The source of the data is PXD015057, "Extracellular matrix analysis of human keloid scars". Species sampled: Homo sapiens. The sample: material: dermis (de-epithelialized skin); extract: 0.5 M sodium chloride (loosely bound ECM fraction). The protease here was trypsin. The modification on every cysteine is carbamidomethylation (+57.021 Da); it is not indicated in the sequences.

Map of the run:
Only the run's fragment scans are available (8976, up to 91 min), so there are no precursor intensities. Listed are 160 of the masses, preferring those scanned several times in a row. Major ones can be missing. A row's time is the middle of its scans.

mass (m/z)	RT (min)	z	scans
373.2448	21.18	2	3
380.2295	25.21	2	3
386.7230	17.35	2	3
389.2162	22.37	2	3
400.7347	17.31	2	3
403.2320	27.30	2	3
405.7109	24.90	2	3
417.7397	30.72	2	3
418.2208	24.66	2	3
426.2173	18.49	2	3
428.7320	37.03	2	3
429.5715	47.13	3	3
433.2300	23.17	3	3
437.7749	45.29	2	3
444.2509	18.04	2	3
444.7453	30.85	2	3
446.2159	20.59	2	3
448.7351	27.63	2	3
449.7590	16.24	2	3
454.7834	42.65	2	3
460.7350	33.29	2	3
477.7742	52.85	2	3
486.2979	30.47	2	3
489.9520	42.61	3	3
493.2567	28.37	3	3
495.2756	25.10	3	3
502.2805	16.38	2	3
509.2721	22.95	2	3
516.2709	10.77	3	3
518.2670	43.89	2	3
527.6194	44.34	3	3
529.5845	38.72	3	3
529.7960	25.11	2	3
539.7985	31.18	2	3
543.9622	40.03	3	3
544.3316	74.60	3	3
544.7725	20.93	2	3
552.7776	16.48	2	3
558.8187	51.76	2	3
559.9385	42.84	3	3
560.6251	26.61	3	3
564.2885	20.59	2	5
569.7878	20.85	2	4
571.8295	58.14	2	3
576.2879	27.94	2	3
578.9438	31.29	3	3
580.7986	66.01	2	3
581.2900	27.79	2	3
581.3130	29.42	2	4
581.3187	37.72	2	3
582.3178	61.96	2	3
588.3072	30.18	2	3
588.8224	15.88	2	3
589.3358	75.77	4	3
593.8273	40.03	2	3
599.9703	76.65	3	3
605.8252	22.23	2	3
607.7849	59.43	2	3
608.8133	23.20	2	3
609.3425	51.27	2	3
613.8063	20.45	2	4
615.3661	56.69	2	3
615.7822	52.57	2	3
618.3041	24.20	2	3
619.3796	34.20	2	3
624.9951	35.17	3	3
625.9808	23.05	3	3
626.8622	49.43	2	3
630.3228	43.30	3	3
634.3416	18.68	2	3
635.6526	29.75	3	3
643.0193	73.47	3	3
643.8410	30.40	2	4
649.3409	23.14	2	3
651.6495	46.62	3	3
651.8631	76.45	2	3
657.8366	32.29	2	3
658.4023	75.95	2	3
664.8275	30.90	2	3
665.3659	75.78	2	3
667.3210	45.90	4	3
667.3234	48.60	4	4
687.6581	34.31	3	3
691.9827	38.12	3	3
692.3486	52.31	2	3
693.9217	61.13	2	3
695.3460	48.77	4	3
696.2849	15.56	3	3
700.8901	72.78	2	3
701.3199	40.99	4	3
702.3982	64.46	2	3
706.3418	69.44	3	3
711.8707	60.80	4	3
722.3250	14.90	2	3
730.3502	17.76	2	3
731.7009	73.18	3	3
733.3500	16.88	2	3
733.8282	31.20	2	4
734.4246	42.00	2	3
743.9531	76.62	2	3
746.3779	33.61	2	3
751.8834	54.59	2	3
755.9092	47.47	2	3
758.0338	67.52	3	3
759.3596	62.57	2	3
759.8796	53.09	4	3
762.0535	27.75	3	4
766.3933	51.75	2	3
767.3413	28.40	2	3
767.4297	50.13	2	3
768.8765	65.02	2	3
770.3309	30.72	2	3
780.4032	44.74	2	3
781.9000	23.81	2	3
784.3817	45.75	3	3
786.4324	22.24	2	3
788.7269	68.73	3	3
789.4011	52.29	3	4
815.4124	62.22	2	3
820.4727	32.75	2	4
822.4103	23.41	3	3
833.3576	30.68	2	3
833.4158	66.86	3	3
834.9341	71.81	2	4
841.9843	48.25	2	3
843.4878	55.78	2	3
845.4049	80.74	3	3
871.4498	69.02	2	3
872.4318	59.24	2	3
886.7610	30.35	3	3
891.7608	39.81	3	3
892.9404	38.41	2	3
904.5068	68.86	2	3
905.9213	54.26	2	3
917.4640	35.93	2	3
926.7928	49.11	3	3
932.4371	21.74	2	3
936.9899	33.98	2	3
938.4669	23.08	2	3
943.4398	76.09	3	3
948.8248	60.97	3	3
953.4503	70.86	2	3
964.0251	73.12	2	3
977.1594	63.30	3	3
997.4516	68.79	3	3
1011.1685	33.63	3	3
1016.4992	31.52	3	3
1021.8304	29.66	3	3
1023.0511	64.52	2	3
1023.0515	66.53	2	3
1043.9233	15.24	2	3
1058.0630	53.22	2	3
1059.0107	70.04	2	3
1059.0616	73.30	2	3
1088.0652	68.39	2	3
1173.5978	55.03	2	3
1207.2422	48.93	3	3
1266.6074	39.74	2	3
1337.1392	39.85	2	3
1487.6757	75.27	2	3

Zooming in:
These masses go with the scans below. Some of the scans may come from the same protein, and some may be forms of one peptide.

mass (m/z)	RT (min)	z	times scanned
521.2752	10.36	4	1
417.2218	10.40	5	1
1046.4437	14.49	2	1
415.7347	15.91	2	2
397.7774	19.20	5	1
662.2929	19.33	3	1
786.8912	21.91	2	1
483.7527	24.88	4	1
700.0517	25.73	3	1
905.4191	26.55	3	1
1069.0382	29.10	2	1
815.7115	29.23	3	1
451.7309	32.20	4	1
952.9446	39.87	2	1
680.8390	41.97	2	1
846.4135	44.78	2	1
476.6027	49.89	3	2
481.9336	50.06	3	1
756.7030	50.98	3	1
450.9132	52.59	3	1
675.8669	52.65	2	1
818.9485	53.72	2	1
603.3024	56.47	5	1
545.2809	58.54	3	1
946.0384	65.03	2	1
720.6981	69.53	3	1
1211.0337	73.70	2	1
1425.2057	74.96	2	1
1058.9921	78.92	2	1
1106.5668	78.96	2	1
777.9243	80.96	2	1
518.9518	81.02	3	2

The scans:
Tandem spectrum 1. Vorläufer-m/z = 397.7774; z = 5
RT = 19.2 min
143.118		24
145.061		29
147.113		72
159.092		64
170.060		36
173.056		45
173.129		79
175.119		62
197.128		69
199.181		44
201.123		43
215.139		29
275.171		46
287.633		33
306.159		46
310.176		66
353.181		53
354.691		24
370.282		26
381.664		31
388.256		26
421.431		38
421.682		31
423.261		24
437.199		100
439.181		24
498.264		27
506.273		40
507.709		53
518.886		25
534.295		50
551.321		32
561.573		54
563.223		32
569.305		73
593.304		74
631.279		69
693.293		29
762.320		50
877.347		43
Peptide call: IGDQWDKQHDMGHMMR - secure
From: Fibronectin (FN1, P02751)
Peak annotations:
a2: 143.118
immonium W: 159.092
y1: 175.119
y4^2: 287.633
y2: 306.159
y6^2: 381.664
y3: 437.199
y7^2: 439.181
y8^2: 507.709
y9-NH3^2: 563.223
y5: 631.279
y11^2: 693.293
y6: 762.320
y7: 877.347

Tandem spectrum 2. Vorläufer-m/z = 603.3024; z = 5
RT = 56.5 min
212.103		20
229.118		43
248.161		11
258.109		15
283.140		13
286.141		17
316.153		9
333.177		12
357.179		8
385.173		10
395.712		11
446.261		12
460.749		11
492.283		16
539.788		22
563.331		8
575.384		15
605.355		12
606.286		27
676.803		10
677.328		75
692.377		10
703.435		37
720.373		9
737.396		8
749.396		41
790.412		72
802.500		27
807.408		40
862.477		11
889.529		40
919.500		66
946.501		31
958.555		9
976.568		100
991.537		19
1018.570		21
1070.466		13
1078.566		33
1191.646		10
Peptide call: VADALTNAVAHVDDM(ox)PNALSALSDLHAHK - probable
From: Hemoglobin subunit alpha (HBA1, P69905) (or a close relative)
Peak annotations:
b3: 286.141
b4: 357.179
y8^2: 460.749
y10^2: 539.788
y5: 605.355
y6: 720.373
y14^2: 737.396
y7: 807.408
y9: 991.537
y10: 1078.566
y11: 1191.646
Another precursor seems to contribute: DLSSVQTLLTK, charge 2, m/z 602.84; its peaks: b2 229.118, y2 248.161, b3 316.153, y6 703.435, y7 802.500, y9 976.568

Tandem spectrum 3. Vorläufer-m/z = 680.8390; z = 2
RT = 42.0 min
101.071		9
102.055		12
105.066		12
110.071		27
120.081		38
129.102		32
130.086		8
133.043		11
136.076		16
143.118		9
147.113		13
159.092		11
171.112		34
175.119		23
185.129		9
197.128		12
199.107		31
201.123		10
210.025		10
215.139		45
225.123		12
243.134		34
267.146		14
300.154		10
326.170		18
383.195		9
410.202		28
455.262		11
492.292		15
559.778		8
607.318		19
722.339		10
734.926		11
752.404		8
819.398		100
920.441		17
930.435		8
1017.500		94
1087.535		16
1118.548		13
Peptide call: ELTPTPDDAVFR - secure
From: Probable carboxypeptidase X1 (CPXM1, Q96SM3)
Peak annotations:
a1: 102.055
immonium F: 120.081
internal AV-CO: 143.118
internal AV: 171.112
y1: 175.119
internal TP: 199.107
a2: 215.139
b2-H2O: 225.123
b2: 243.134
internal TPT: 300.154
b3-H2O: 326.170
y7^2: 410.202
y4: 492.292
y10^2: 559.778
y5: 607.318
y6: 722.339
y7: 819.398
y8: 920.441
y9: 1017.500
y10: 1118.548

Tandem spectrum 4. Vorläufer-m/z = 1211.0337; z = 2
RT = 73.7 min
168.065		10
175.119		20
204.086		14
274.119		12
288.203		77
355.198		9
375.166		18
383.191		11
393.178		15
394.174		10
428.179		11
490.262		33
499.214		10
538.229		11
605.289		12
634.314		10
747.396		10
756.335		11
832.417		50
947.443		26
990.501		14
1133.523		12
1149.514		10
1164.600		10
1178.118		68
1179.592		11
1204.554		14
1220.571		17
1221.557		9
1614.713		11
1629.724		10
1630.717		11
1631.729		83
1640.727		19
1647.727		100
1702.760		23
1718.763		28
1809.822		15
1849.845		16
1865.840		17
Peptide call: GSFTYFAP(ox)SNEAWDNLDSDIR - uncertain; alternatively GSFTYFAPSNEAW(ox)DNLDSDIR - outside chance
From: Periostin (POSTN, Q15063), if the peptide is right
Peak annotations (best match):
y1: 175.119
b3-H2O: 274.119
y2: 288.203
b4-H2O: 375.166
b4: 393.178
y4: 490.262
b5-H2O: 538.229
y5: 605.289
b7-H2O: 756.335
y7: 832.417
y8: 947.443
y9: 1133.523
y10: 1204.554
y14-H2O: 1629.724
y14-H2O M+1: 1630.717
y14: 1647.727
y15: 1718.763
y16: 1865.840

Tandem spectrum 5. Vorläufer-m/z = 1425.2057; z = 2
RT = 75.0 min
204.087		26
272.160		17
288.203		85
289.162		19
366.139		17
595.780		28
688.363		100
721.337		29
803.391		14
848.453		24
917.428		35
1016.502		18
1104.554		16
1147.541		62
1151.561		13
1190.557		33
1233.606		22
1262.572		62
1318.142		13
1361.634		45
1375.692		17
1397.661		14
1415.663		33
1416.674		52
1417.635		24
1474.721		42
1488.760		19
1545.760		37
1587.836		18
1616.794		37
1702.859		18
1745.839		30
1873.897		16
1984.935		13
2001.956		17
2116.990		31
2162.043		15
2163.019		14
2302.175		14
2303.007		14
Peptide call: TLGLYGKDQQEAALVDMVNDGVEDLR - secure
From: Glutathione S-transferase P (GSTP1, P09211)
Peak annotations:
b3: 272.160
y2: 288.203
y6: 688.363
y7: 803.391
b8: 848.453
y8: 917.428
y9: 1016.502
y10: 1147.541
y21^2: 1151.561
b11: 1233.606
y11: 1262.572
y24^2: 1318.142
y12: 1361.634
b13: 1375.692
y13: 1474.721
b14: 1488.760
y14: 1545.760
b15: 1587.836
y15: 1616.794
b16: 1702.859
y16: 1745.839
y17: 1873.897
y18-NH3: 1984.935
y18: 2001.956
y19: 2116.990
b20: 2162.043

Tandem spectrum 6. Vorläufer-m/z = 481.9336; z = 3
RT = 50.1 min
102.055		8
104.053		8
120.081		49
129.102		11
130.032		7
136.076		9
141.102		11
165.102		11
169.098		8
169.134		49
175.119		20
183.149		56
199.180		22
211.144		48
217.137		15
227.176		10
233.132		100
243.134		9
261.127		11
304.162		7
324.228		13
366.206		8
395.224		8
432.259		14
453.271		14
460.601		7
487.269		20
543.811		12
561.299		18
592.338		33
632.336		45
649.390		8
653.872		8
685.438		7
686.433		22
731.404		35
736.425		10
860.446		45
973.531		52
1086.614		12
Peptide call: M(ox)LPLLEVAEKER - secure
From: Olfactomedin-like protein 3 (OLFML3, Q9NRN5)
Peak annotations:
immonium E: 102.055
immonium M: 104.053
y1: 175.119
internal LP-CO: 183.149
internal LL-CO: 199.180
internal LP: 211.144
internal LL: 227.176
a2: 233.132
internal LE: 243.134
b2: 261.127
y2: 304.162
internal LPL: 324.228
y6^2: 366.206
y10^3: 395.224
y3: 432.259
internal PLLE: 453.271
precursor-CH4SO^3: 460.601
y8^2: 487.269
y9^2: 543.811
y4: 561.299
y10^2: 592.338
y5: 632.336
b6-CH4SO: 649.390
y6: 731.404
y7: 860.446
y8: 973.531
y9: 1086.614

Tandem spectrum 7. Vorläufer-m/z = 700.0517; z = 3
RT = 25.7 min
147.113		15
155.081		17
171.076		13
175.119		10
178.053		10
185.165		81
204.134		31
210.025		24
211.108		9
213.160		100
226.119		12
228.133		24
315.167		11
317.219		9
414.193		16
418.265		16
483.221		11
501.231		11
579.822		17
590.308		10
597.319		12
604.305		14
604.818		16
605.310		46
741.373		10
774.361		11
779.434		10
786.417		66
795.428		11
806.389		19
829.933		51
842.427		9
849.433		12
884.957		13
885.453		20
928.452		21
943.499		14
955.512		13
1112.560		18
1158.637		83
Peptide call: VLVQSPSTQPAEKDTVTIGK - probable
From: Matrix-remodeling-associated protein 5 (MXRA5, Q9NR99)
Peak annotations:
y1: 147.113
a2: 185.165
y2: 204.134
b2: 213.160
internal QP: 226.119
internal VQ: 228.133
internal VQS: 315.167
y3: 317.219
y4: 418.265
y11^2: 579.822
y15^2: 786.417
b8-NH3: 795.428
y16^2: 829.933
y17-H2O^2: 884.957
y17-NH3^2: 885.453
y18^2: 943.499
y11: 1158.637

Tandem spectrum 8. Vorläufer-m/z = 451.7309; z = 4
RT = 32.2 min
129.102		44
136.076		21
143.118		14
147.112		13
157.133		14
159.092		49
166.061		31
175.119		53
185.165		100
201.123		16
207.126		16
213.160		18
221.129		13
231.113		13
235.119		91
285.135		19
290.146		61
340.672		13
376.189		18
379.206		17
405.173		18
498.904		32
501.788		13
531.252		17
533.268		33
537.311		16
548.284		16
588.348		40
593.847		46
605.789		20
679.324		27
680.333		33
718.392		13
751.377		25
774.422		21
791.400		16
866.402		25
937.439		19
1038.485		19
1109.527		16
Peptide call: VIPHFTATADAFKDDR - secure
From: Protein disulfide-isomerase A5 (PDIA5, Q14554)
Peak annotations:
y1: 175.119
a2: 185.165
internal PH-CO: 207.126
b2: 213.160
internal PH: 235.119
internal HF: 285.135
y2: 290.146
y5^2: 340.672
y6^2: 376.189
y3: 405.173
y13^3: 498.904
y14^3: 531.252
y4: 533.268
y11^2: 605.789
y12^2: 679.324
y5: 680.333
y6: 751.377
y7: 866.402
y8: 937.439
y9: 1038.485
y10: 1109.527

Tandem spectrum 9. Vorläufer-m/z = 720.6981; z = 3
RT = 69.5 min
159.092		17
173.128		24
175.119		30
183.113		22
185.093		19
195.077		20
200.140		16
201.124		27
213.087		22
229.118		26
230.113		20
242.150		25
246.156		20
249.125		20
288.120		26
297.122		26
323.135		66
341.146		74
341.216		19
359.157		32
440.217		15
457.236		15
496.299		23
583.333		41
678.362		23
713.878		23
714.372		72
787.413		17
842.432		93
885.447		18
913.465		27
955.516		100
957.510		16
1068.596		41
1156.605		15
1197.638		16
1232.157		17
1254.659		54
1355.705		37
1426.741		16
Peptide call: ETQVEFATGEILQMSHIAR - secure
From: Hemicentin-1 (HMCN1, Q96RW7)
Peak annotations:
y1: 175.119
internal VE-CO: 201.124
b2-H2O: 213.087
internal VE: 229.118
internal TQ: 230.113
internal LQ: 242.150
y2: 246.156
internal TGE: 288.120
b3-H2O: 341.146
b3: 359.157
b4-H2O: 440.217
y4: 496.299
y5: 583.333
y12^2: 678.362
y13^2: 713.878
y6: 714.372
y14^2: 787.413
y7: 842.432
y8: 955.516
y9: 1068.596
y10: 1197.638
y11: 1254.659
y12: 1355.705
y13: 1426.741

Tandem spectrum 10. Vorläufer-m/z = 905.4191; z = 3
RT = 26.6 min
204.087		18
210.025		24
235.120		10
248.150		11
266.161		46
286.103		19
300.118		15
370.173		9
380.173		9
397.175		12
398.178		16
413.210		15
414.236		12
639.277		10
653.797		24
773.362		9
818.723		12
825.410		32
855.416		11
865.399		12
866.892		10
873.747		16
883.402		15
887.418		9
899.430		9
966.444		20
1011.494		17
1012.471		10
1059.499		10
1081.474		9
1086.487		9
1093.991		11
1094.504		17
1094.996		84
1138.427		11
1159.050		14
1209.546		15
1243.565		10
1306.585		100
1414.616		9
Peptide call: YPHKPEIN(deam)STTHPGADLQENFCR at M+2 - probable
From: Prothrombin (F2, P00734)
Peak annotations:
b3-H2O: 380.173
b3: 398.178
y11^2: 653.797
b16-NH3^2: 865.399
y15^2: 866.892
y7: 966.444
y8: 1081.474
y19^2: 1093.991
y10: 1209.546
y11: 1306.585

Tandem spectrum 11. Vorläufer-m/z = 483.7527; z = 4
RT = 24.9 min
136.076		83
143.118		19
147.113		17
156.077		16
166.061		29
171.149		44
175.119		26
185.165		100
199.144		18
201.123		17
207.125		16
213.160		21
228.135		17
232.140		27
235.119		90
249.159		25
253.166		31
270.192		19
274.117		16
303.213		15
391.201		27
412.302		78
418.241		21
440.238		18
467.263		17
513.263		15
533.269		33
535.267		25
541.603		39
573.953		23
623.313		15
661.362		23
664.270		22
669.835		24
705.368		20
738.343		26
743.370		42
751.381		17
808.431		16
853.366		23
Compared with scan 8, this peptide measures about 128.09 Da heavier. Shared peaks include scan 8's b2. Moved by the same mass: that scan's y1 to 303.213 (y2 here), y2 to 418.241 (y3 here), y3 to 533.269 (y4 here), y4 to 661.362 (y5 here), y5 to 808.431 (y6 here).
Peptide call: VIPHFTATADAFKDDRK - secure
From: Protein disulfide-isomerase A5 (PDIA5, Q14554)
Peak annotations:
y1: 147.113
a2: 185.165
b2: 213.160
y2: 303.213
y3: 418.241
y7^2: 440.238
y4: 533.269
y14^3: 541.603
y15^3: 573.953
y5: 661.362
y12^2: 669.835
y13^2: 743.370
y6: 808.431

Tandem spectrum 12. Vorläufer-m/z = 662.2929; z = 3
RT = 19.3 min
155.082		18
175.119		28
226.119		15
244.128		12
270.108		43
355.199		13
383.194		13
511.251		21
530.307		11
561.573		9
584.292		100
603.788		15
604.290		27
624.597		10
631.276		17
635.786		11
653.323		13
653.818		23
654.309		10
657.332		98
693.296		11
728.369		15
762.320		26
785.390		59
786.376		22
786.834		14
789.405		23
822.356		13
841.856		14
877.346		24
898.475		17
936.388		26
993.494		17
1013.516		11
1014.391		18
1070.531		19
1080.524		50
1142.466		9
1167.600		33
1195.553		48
The same neutral mass as scan 1, at another charge and at about the same time. Recurring here: that scan's y1, y5, y6, y7 and y11^2.
Peptide call: IGDQWDKQHDMGHMMR - secure
From: Fibronectin (FN1, P02751)
Peak annotations:
y1: 175.119
y15^3: 624.597
y5: 631.276
y10^2: 635.786
y11^2: 693.296
y6: 762.320
y13-NH3^2: 841.856
y7: 877.346
y15^2: 936.388
y9: 1142.466
Another precursor seems to contribute: KDSGFQMNQLR, charge 2, m/z 662.33; its peaks: b2 244.128, y4 530.307, y6 789.405, y8 993.494, y9 1080.524, y10 1195.553

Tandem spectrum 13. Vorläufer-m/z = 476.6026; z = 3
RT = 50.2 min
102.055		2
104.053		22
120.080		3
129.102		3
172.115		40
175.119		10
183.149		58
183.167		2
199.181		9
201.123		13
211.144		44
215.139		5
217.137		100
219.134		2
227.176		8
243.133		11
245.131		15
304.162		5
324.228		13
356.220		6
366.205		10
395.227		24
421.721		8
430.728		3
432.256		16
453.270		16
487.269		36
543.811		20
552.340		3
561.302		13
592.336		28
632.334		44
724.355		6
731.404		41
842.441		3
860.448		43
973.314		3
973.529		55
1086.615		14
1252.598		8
Relative to scan 6, the neutral mass is about 15.99 Da lighter. Recurring here: that scan's y6^2, y7, y8, y8^2, y9, y9^2, y10^2 and y10^3. Moved by the same mass: that scan's b2 to 245.131.
Peptide call: MLPLLEVAEKER - secure
From: Olfactomedin-like protein 3 (OLFML3, Q9NRN5)
Peak annotations:
immonium E: 102.055
immonium M: 104.053
y1: 175.119
internal LP-CO: 183.149
internal LL-CO: 199.181
internal LP: 211.144
internal LE-CO: 215.139
a2: 217.137
internal LL: 227.176
internal LE: 243.133
b2: 245.131
y2: 304.162
internal LPL: 324.228
internal LLE: 356.220
y6^2: 366.205
y10^3: 395.227
y7-H2O^2: 421.721
y7^2: 430.728
y3: 432.256
internal PLLE: 453.270
y8^2: 487.269
y9^2: 543.811
internal PLLEV: 552.340
y4: 561.302
y10^2: 592.336
y5: 632.334
y6: 731.404
y7-H2O: 842.441
y7: 860.448
y8: 973.529
y9: 1086.615

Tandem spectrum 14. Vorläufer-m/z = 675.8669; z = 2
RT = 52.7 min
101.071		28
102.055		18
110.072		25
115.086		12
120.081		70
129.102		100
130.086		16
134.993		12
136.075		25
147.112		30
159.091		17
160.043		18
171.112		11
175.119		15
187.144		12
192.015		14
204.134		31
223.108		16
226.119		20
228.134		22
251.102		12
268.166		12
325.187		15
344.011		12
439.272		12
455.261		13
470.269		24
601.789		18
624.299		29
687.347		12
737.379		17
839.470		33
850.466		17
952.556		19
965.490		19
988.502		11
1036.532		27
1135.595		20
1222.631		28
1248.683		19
Peptide call: KSVADLLGSFEGK - secure
From: Coiled-coil domain-containing protein 80 (CCDC80, Q76M96)
Peak annotations:
immonium E: 102.055
immonium F: 120.081
y1-H2O: 129.102
y1-NH3: 130.086
y1: 147.112
y2: 204.134
y6: 624.299
y7: 737.379
y8: 850.466
y9: 965.490
y10: 1036.532
y11: 1135.595
y12: 1222.631

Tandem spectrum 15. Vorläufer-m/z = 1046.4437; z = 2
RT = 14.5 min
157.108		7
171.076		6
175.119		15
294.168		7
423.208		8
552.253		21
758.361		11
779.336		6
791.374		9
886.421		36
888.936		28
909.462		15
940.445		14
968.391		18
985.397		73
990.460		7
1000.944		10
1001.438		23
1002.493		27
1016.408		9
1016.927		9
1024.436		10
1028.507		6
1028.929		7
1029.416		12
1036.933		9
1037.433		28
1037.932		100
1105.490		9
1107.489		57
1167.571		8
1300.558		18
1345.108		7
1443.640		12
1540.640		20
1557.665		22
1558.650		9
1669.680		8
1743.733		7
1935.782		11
Peptide call: RHEEGHMLN(deam)CTCFGQGR at M+2 - favoured
From: Fibronectin (FN1, P02751), if the peptide is right
Peak annotations:
y1-H2O: 157.108
y1: 175.119
b2: 294.168
b3: 423.208
b4: 552.253
y8: 985.397
b8: 990.460
precursor-NH3^2: 1036.933
precursor-NH3^2 M+1: 1037.433
precursor-NH3^2 M+2: 1037.932
b9: 1105.490

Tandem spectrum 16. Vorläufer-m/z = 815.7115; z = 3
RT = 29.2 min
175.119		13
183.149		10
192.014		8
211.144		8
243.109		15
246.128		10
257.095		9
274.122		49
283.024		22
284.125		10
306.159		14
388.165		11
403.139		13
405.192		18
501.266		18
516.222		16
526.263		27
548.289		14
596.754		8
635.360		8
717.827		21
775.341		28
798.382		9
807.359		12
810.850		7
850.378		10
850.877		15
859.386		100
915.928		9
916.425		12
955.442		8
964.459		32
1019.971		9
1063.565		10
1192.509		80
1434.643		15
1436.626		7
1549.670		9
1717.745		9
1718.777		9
Peptide call: LCNQPLPAN(deam)GGKPCQGSDLEMR at M+2 - probable
From: Hemicentin-1 (HMCN1, Q96RW7)
Peak annotations:
y1: 175.119
internal PL-CO: 183.149
internal PL: 211.144
internal NQ: 243.109
a2: 246.128
b2: 274.122
internal PAN(deam): 284.125
y2: 306.159
b3: 388.165
internal CNQ: 403.139
b4: 516.222
internal PAN(deam)GGK: 526.263
y4: 548.289
y10^2: 596.754
y13^2: 717.827
y14^2: 775.341
y7: 807.359
y15^2: 810.850
y16-H2O^2: 850.378
y16-NH3^2: 850.877
y16^2: 859.386
y17^2: 915.928
y17^2 M+1: 916.425
y18-H2O^2: 955.442
y18^2: 964.459
y19-NH3^2: 1019.971
y10: 1192.509
y13: 1434.643
y14: 1549.670
y16: 1717.745

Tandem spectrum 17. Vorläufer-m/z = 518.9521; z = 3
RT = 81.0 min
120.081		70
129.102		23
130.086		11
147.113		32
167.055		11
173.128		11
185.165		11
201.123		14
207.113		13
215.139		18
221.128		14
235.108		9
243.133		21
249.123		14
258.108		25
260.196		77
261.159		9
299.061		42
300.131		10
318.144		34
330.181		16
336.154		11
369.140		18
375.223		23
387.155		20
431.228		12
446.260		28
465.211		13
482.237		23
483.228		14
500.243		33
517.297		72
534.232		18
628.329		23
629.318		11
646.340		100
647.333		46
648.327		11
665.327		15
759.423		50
Peptide call: FSTFLSLLEAADLK - secure
From: Periostin (POSTN, Q15063)
Peak annotations:
immonium F: 120.081
y1-H2O: 129.102
y1-NH3: 130.086
y1: 147.113
internal LS-CO: 173.128
internal LS: 201.123
a2: 207.113
internal LE-CO: 215.139
internal TF-CO: 221.128
b2: 235.108
internal LE: 243.133
internal TF: 249.123
internal AAD: 258.108
y2: 260.196
internal FL: 261.159
b3-H2O: 318.144
b3: 336.154
y3: 375.223
y4: 446.260
b4-H2O: 465.211
b4: 483.228
y5: 517.297
y6-H2O: 628.329
y6-NH3: 629.318
y6: 646.340
b6-H2O: 665.327
y7: 759.423

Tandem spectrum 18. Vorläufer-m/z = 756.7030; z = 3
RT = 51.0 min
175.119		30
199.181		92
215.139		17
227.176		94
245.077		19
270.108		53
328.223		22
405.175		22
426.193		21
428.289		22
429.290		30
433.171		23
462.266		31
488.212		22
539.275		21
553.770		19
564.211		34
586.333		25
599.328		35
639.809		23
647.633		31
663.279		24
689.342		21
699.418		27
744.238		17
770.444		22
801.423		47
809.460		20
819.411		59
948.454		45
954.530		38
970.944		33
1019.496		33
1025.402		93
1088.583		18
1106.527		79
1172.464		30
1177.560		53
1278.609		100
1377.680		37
Peptide call: LLTPGDYMVTASAEGYHSVTR - secure
From: Probable carboxypeptidase X1 (CPXM1, Q96SM3)
Peak annotations:
y1: 175.119
a2: 199.181
internal LT: 215.139
b2: 227.176
internal PGD: 270.108
b3: 328.223
internal PGDY: 433.171
y4: 462.266
y10^2: 553.770
internal PGDYM: 564.211
y5: 599.328
y12^2: 639.809
y18^3: 647.633
internal PGDYMV: 663.279
y13^2: 689.342
y7: 819.411
y8: 948.454
y18^2: 970.944
y9: 1019.496
y10: 1106.527
y11: 1177.560
y12: 1278.609
y13: 1377.680

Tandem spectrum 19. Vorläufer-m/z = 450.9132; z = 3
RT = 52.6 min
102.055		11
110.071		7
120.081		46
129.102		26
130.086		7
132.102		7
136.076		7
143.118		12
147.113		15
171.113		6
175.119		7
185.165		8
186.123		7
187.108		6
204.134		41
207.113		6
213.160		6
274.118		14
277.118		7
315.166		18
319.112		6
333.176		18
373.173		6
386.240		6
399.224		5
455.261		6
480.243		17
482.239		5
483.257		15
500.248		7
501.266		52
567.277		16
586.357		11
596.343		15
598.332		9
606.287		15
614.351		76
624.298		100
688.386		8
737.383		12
Same neutral mass as scan 14, at another charge and at about the same time. Recurring here: that scan's y1, y2, y6 and y7.
Peptide call: KSVADLLGSFEGK - secure
From: Coiled-coil domain-containing protein 80 (CCDC80, Q76M96)
Peak annotations:
immonium E: 102.055
immonium F: 120.081
y1-H2O: 129.102
y1-NH3: 130.086
internal VA-CO: 143.118
y1: 147.113
internal VA: 171.113
y2-H2O: 186.123
y2-NH3: 187.108
y2: 204.134
internal FE: 277.118
y3-H2O: 315.166
y3: 333.176
internal SVAD: 373.173
b4: 386.240
internal VADL: 399.224
y4: 480.243
b5: 501.266
y5: 567.277
a6: 586.357
b6-H2O: 596.343
y6-H2O: 606.287
b6: 614.351
y6: 624.298
y7: 737.383

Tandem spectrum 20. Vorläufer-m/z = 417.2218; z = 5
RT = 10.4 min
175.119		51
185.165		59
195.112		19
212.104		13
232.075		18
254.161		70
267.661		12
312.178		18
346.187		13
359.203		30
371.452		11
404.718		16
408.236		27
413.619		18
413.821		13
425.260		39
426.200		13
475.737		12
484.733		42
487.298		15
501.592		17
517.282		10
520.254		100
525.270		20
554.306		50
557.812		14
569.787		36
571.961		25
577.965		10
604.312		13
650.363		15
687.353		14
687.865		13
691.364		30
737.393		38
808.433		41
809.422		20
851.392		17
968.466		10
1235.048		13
Peptide call: RPPGTAERPGLVCHELHR - secure
From: Collagen alpha-3(V) chain (COL5A3, P25940)
Peak annotations:
y1: 175.119
internal PP: 195.112
b2: 254.161
y2: 312.178
y5^2: 346.187
b4: 408.236
precursor-H2O^5: 413.619
precursor-NH3^5: 413.821
y3: 425.260
y6^2: 426.200
y7^2: 475.737
y12^3: 501.592
y13^3: 525.270
y4: 554.306
b11-H2O^2: 557.812
y15^3: 577.965
y11^2: 687.353
y5: 691.364
y6: 851.392
Another precursor seems to contribute: IVACASYKPSR, charge 3, m/z 417.89; its peaks: y3 359.203, y4 487.298, y5 650.363, y6 737.393, y7 808.433, y8 968.466

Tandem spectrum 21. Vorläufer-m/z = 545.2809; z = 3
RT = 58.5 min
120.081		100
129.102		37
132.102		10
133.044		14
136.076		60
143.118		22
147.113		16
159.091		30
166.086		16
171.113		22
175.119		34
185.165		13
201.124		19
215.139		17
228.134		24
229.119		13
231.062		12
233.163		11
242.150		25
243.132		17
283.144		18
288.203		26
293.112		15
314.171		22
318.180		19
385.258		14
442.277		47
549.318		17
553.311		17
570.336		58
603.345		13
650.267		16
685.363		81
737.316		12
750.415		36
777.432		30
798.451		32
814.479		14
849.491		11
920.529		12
Peptide call: LEAMYEVIDQGPIR - secure
From: Coiled-coil domain-containing protein 80 (CCDC80, Q76M96)
Peak annotations:
immonium Y: 136.076
y1: 175.119
internal EV-CO: 201.124
a2: 215.139
internal EV: 229.119
b2: 243.132
y2: 288.203
internal YE: 293.112
b3: 314.171
y3: 385.258
y4: 442.277
y5-NH3: 553.311
y5: 570.336
y6: 685.363
b6: 737.316
y7: 798.451

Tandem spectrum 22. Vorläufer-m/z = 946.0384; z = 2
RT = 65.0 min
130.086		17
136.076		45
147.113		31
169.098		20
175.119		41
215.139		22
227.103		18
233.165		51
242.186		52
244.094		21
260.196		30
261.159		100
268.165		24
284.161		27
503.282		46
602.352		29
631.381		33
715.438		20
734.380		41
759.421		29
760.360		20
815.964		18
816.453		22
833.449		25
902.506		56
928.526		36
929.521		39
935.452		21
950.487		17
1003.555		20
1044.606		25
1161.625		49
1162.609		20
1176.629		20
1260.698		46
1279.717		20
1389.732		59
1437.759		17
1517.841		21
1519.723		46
Peptide call: IFLKEVN(deam)DTLLVNELK at M+2 - probable
From: Periostin (POSTN, Q15063)
Peak annotations:
y1-NH3: 130.086
y1: 147.113
a2: 233.165
y2-H2O: 242.186
y2: 260.196
b2: 261.159
y4: 503.282
y5: 602.352
b5: 631.381
y6: 715.438
y9: 1044.606

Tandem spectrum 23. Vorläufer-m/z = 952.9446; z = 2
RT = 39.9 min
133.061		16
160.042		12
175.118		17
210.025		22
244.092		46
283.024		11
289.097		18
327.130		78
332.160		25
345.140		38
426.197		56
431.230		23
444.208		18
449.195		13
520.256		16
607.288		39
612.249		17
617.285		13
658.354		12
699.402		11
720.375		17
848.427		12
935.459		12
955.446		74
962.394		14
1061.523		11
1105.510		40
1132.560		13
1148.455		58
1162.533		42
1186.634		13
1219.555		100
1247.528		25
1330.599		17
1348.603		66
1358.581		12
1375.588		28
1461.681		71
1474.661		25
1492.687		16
Peptide call: DQTVLEGGPCQLSCNVK - secure
From: Matrix-remodeling-associated protein 5 (MXRA5, Q9NR99)
Peak annotations:
b2: 244.092
internal CQ: 289.097
b3-H2O: 327.130
b3: 345.140
b4-H2O: 426.197
b4: 444.208
y4: 520.256
y5: 607.288
y6: 720.375
y7: 848.427
y9: 1105.510
y10: 1162.533
y11: 1219.555
y12-H2O: 1330.599
y12: 1348.603
y13: 1461.681

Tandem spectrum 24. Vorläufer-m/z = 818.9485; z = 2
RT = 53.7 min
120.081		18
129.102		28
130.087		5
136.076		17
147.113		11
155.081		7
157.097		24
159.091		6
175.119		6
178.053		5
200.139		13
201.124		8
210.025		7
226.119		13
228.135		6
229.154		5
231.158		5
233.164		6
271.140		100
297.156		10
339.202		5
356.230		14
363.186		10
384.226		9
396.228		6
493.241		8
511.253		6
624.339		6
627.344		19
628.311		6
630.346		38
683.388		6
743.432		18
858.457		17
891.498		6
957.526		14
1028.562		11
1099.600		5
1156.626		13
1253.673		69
Peptide call: GVNLPGAAVDLPAVSEK - secure
From: Pyruvate kinase PKM (PKM, P14618)
Peak annotations:
a2: 129.102
y1-NH3: 130.087
y1: 147.113
internal PG: 155.081
b2: 157.097
internal NL-CO: 200.139
internal PGA: 226.119
internal NL: 228.135
b3: 271.140
internal PGAA: 297.156
internal LPGA: 339.202
a4: 356.230
y3: 363.186
b4: 384.226
internal PGAAVD: 511.253
y13^2: 627.344
y6: 630.346
y7: 743.432
y8: 858.457
y9: 957.526
y10: 1028.562
y11: 1099.600
y12: 1156.626
y13: 1253.673

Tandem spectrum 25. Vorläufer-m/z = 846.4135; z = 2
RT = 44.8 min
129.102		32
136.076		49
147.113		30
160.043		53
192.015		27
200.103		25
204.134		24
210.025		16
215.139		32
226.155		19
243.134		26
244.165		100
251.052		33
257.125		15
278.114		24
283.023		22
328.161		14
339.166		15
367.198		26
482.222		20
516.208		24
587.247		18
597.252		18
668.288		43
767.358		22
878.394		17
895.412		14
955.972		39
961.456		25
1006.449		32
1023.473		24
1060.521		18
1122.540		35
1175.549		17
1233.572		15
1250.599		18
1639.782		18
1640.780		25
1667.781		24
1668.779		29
Peptide call: ELAQQVQQVADDYGK - secure
From: Probable ATP-dependent RNA helicase DDX17 (DDX17, Q92841)
Peak annotations:
y1-H2O: 129.102
immonium Y: 136.076
y1: 147.113
internal AQ: 200.103
y2: 204.134
a2: 215.139
b2: 243.134
internal QQ: 257.125
internal AQQ: 328.161
y3: 367.198
y4: 482.222
y5: 597.252
y6: 668.288
y7: 767.358
y8-NH3: 878.394
y8: 895.412
y9-NH3: 1006.449
y9: 1023.473
y10: 1122.540
y11-NH3: 1233.572
y11: 1250.599

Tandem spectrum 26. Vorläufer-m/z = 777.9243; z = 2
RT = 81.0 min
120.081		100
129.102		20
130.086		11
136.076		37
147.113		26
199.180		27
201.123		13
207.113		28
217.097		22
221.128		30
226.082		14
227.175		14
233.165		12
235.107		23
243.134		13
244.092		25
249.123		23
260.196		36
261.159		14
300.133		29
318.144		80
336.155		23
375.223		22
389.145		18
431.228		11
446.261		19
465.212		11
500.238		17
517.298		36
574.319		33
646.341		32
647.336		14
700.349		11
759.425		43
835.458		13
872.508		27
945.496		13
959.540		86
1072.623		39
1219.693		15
Same neutral mass as scan 17, at another charge and at about the same time. The peaks in common include that scan's b3, y1, y2, y3, y4, y5, y6 and y7.
Peptide call: FSTFLSLLEAADLK - secure
From: Periostin (POSTN, Q15063)
Peak annotations:
immonium F: 120.081
y1-H2O: 129.102
y1-NH3: 130.086
y1: 147.113
internal LL-CO: 199.180
internal LS: 201.123
a2: 207.113
b2-H2O: 217.097
internal TF-CO: 221.128
internal LL: 227.175
internal FL-CO: 233.165
b2: 235.107
internal LE: 243.134
internal TF: 249.123
y2: 260.196
internal FL: 261.159
b3-H2O: 318.144
b3: 336.155
y3: 375.223
y4: 446.261
b4-H2O: 465.212
y5: 517.298
y6: 646.341
y7: 759.425
y8: 872.508
y9: 959.540
y10: 1072.623
y11: 1219.693

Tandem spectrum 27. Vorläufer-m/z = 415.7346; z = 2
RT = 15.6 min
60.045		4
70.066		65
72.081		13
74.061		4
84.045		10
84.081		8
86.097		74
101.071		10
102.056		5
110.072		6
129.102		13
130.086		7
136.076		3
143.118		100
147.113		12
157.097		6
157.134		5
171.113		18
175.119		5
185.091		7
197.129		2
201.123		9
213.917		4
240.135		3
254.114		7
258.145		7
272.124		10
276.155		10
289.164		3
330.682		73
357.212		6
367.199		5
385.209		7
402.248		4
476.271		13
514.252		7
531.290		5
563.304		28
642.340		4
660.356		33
Peptide call: GLPSSIEK - secure
From: Immunoglobulin heavy constant gamma 4 (IGHG4, P01861)
Peak annotations:
immonium S: 60.045
immonium P: 70.066
immonium E-H2O: 84.045
immonium K-NH3: 84.081
immonium L/I: 86.097
immonium E: 102.056
y1-H2O: 129.102
y1-NH3: 130.086
a2: 143.118
y1: 147.113
internal PS-CO: 157.097
b2: 171.113
internal PS: 185.091
internal SI: 201.123
internal PSS-H2O: 254.114
y2-H2O: 258.145
internal PSS: 272.124
y2: 276.155
y6^2: 330.682
internal LPSS: 385.209
y4: 476.271
internal PSSIE: 514.252
y5: 563.304
y6-H2O: 642.340
y6: 660.356

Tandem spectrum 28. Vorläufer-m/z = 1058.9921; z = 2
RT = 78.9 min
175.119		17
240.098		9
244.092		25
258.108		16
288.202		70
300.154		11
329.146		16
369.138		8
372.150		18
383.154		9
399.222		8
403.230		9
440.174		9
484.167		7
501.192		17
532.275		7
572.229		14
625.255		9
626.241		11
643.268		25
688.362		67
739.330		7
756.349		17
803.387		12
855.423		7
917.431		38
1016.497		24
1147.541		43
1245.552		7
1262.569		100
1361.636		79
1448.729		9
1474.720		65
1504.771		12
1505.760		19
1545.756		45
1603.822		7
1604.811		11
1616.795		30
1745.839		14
Relative to scan 5, the neutral mass is about 732.43 Da lighter. Shared peaks include scan 5's y9, y10, y11, y12, y13, y14, y15 and y16. Moved by the same mass: that scan's b13 to 643.268 (b6 here), b14 to 756.349 (b7 here), b15 to 855.423 (b8 here).
Peptide call: DQQEAALVDMVNDGVEDLR - secure
From: Glutathione S-transferase P (GSTP1, P09211)
Peak annotations:
y1: 175.119
internal QE-H2O: 240.098
b2: 244.092
internal QE: 258.108
y2: 288.202
internal QEA: 329.146
b3: 372.150
internal ALVD: 399.222
y3: 403.230
b4-NH3: 484.167
b4: 501.192
y4: 532.275
b5: 572.229
b6-H2O: 625.255
b6-NH3: 626.241
b6: 643.268
y6: 688.362
b7-NH3: 739.330
b7: 756.349
y7: 803.387
b8: 855.423
y8: 917.431
y9: 1016.497
y10: 1147.541
y11: 1262.569
y12: 1361.636
y13: 1474.720
y14: 1545.756
y15: 1616.795
y16: 1745.839

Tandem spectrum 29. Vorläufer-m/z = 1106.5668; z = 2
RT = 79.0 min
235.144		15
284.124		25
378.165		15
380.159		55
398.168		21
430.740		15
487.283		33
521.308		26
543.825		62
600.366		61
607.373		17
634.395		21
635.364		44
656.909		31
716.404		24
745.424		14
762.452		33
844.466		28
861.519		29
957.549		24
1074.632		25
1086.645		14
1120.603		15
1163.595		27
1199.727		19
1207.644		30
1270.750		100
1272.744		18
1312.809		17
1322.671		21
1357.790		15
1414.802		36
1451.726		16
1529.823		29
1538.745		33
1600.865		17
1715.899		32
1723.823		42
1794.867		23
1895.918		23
Peptide call: FSYVDADGSPVNVVQLNFLK - secure
From: Collagen alpha-3(V) chain (COL5A3, P25940)
Peak annotations:
internal YVD: 378.165
b3-H2O: 380.159
b3: 398.168
y4: 521.308
y5: 634.395
y6-NH3: 745.424
y6: 762.452
y7: 861.519
y9: 1074.632
y11: 1270.750
y12: 1357.790
y13: 1414.802
y14: 1529.823
y15: 1600.865
y16: 1715.899

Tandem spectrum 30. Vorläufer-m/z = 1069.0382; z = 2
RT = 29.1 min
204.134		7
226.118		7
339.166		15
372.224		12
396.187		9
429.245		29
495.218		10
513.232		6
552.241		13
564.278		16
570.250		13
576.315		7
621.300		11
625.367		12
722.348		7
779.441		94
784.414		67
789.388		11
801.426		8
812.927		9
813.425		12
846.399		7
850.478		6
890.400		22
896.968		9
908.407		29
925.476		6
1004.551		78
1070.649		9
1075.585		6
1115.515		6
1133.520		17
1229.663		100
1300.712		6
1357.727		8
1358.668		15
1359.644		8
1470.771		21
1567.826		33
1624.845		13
Peptide call: no reliable match

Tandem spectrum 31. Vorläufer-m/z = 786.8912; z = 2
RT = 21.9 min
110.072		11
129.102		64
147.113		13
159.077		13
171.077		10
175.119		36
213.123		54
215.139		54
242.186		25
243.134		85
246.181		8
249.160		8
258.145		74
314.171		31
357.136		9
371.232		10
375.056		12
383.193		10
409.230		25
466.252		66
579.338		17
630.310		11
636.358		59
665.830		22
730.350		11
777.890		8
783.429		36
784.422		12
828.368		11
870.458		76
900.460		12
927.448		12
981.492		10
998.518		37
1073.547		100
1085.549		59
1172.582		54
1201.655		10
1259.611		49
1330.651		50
Peptide call: LEASSSQSFGLGPHR - secure
From: Probable carboxypeptidase X1 (CPXM1, Q96SM3)
Peak annotations:
immonium H: 110.072
internal AS: 159.077
y1: 175.119
a2: 215.139
b2: 243.134
b3: 314.171
b4-H2O: 383.193
y3: 409.230
y4: 466.252
y5: 579.338
y12^2: 630.310
y6: 636.358
y13^2: 665.830
y14^2: 730.350
precursor-H2O^2: 777.890
y7: 783.429
y8: 870.458
y9-NH3: 981.492
y9: 998.518
y10: 1085.549
y11: 1172.582
y12: 1259.611
y13: 1330.651

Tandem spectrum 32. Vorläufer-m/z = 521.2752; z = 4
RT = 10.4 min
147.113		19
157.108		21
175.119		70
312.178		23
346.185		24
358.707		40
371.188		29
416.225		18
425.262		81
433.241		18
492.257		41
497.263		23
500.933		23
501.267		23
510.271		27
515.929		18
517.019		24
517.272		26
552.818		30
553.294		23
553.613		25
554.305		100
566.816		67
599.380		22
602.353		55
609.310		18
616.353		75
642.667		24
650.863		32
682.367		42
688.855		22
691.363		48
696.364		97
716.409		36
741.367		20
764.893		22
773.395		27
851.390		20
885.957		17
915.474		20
Same neutral mass as scan 20, in a different charge state and at about the same time. Shared peaks include that scan's y1, y2, y3, y4, y5, y5^2 and y6.
Peptide call: RPPGTAERPGLVCHELHR - secure
From: Collagen alpha-3(V) chain (COL5A3, P25940)
Peak annotations:
y1-H2O: 157.108
y1: 175.119
y2: 312.178
y5^2: 346.185
y3: 425.262
b5-NH3: 492.257
b10-H2O^2: 501.267
b10^2: 510.271
precursor-NH3^4: 517.019
precursor-NH3^4 M+1: 517.272
y4: 554.305
b11^2: 566.816
y10^2: 609.310
b12^2: 616.353
y17^3: 642.667
y5: 691.363
b13^2: 696.364
b14^2: 764.893
y6: 851.390
b16^2: 885.957

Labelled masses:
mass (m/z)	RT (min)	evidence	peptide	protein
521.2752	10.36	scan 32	RPPGTAERPGLVCHELHR	COL5A3
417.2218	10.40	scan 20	RPPGTAERPGLVCHELHR	COL5A3
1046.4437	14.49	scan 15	RHEEGHMLN(deam)CTCFGQGR at M+2 (uncertain)	FN1, if the peptide is right
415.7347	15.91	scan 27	GLPSSIEK	IGHG4
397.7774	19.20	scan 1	IGDQWDKQHDMGHMMR	FN1
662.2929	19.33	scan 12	IGDQWDKQHDMGHMMR	FN1
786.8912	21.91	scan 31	LEASSSQSFGLGPHR	CPXM1
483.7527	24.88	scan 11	VIPHFTATADAFKDDRK	PDIA5
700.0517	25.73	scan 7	VLVQSPSTQPAEKDTVTIGK	MXRA5
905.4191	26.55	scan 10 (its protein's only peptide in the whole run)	YPHKPEIN(deam)STTHPGADLQENFCR at M+2	F2 (rests on one peptide)
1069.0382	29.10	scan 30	not assigned	-
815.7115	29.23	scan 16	LCNQPLPAN(deam)GGKPCQGSDLEMR at M+2	HMCN1
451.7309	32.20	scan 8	VIPHFTATADAFKDDR	PDIA5
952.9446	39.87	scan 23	DQTVLEGGPCQLSCNVK	MXRA5
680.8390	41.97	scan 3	ELTPTPDDAVFR	CPXM1
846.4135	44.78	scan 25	ELAQQVQQVADDYGK	DDX17
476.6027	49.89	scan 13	MLPLLEVAEKER	OLFML3
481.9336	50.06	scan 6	M(ox)LPLLEVAEKER	OLFML3
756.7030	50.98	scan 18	LLTPGDYMVTASAEGYHSVTR	CPXM1
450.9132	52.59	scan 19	KSVADLLGSFEGK	CCDC80
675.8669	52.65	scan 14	KSVADLLGSFEGK	CCDC80
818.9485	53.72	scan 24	GVNLPGAAVDLPAVSEK	PKM
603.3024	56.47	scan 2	VADALTNAVAHVDDM(ox)PNALSALSDLHAHK	HBA1 (or a close relative)
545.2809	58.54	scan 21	LEAMYEVIDQGPIR	CCDC80
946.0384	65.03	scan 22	IFLKEVN(deam)DTLLVNELK at M+2	POSTN
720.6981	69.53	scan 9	ETQVEFATGEILQMSHIAR	HMCN1
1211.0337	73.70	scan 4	GSFTYFAP(ox)SNEAWDNLDSDIR (uncertain)	POSTN, if the peptide is right
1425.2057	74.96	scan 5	TLGLYGKDQQEAALVDMVNDGVEDLR	GSTP1
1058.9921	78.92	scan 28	DQQEAALVDMVNDGVEDLR	GSTP1
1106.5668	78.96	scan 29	FSYVDADGSPVNVVQLNFLK	COL5A3
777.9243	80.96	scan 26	FSTFLSLLEAADLK	POSTN
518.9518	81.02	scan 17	FSTFLSLLEAADLK	POSTN

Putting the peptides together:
- Scans 3, 18 and 31: 3 peptides of Probable carboxypeptidase X1 (CPXM1, Q96SM3). These scans cover residues 130-144, 519-530 and 663-683 of its 734 residues.
- Scans 5 and 28: 2 peptides of Glutathione S-transferase P (GSTP1, P09211). These scans cover residues 76-101 of its 210 residues.
- Scans 7 and 23: 2 peptides of Matrix-remodeling-associated protein 5 (MXRA5, Q9NR99). These scans cover residues 488-504 and 570-589 of its 2828 residues.
- Scans 8 and 11: 2 peptides of Protein disulfide-isomerase A5 (PDIA5, Q14554). These scans cover residues 432-448 of its 519 residues.
- Scans 9 and 16: 2 peptides of Hemicentin-1 (HMCN1, Q96RW7). These scans cover residues 4555-4576 and 4958-4976 of its 5635 residues.
- Scans 14, 19 and 21: 2 peptides of Coiled-coil domain-containing protein 80 (CCDC80, Q76M96). These scans cover residues 254-267 and 610-622 of its 950 residues.
- Scans 17, 22 and 26: 2 peptides of Periostin (POSTN, Q15063). These scans cover residues 509-522 and 593-608 of its 836 residues. Scan 4 may belong here too.
- Scans 20, 29 and 32: 2 peptides of Collagen alpha-3(V) chain (COL5A3, P25940). These scans cover residues 1532-1549 and 1618-1637 of its 1745 residues.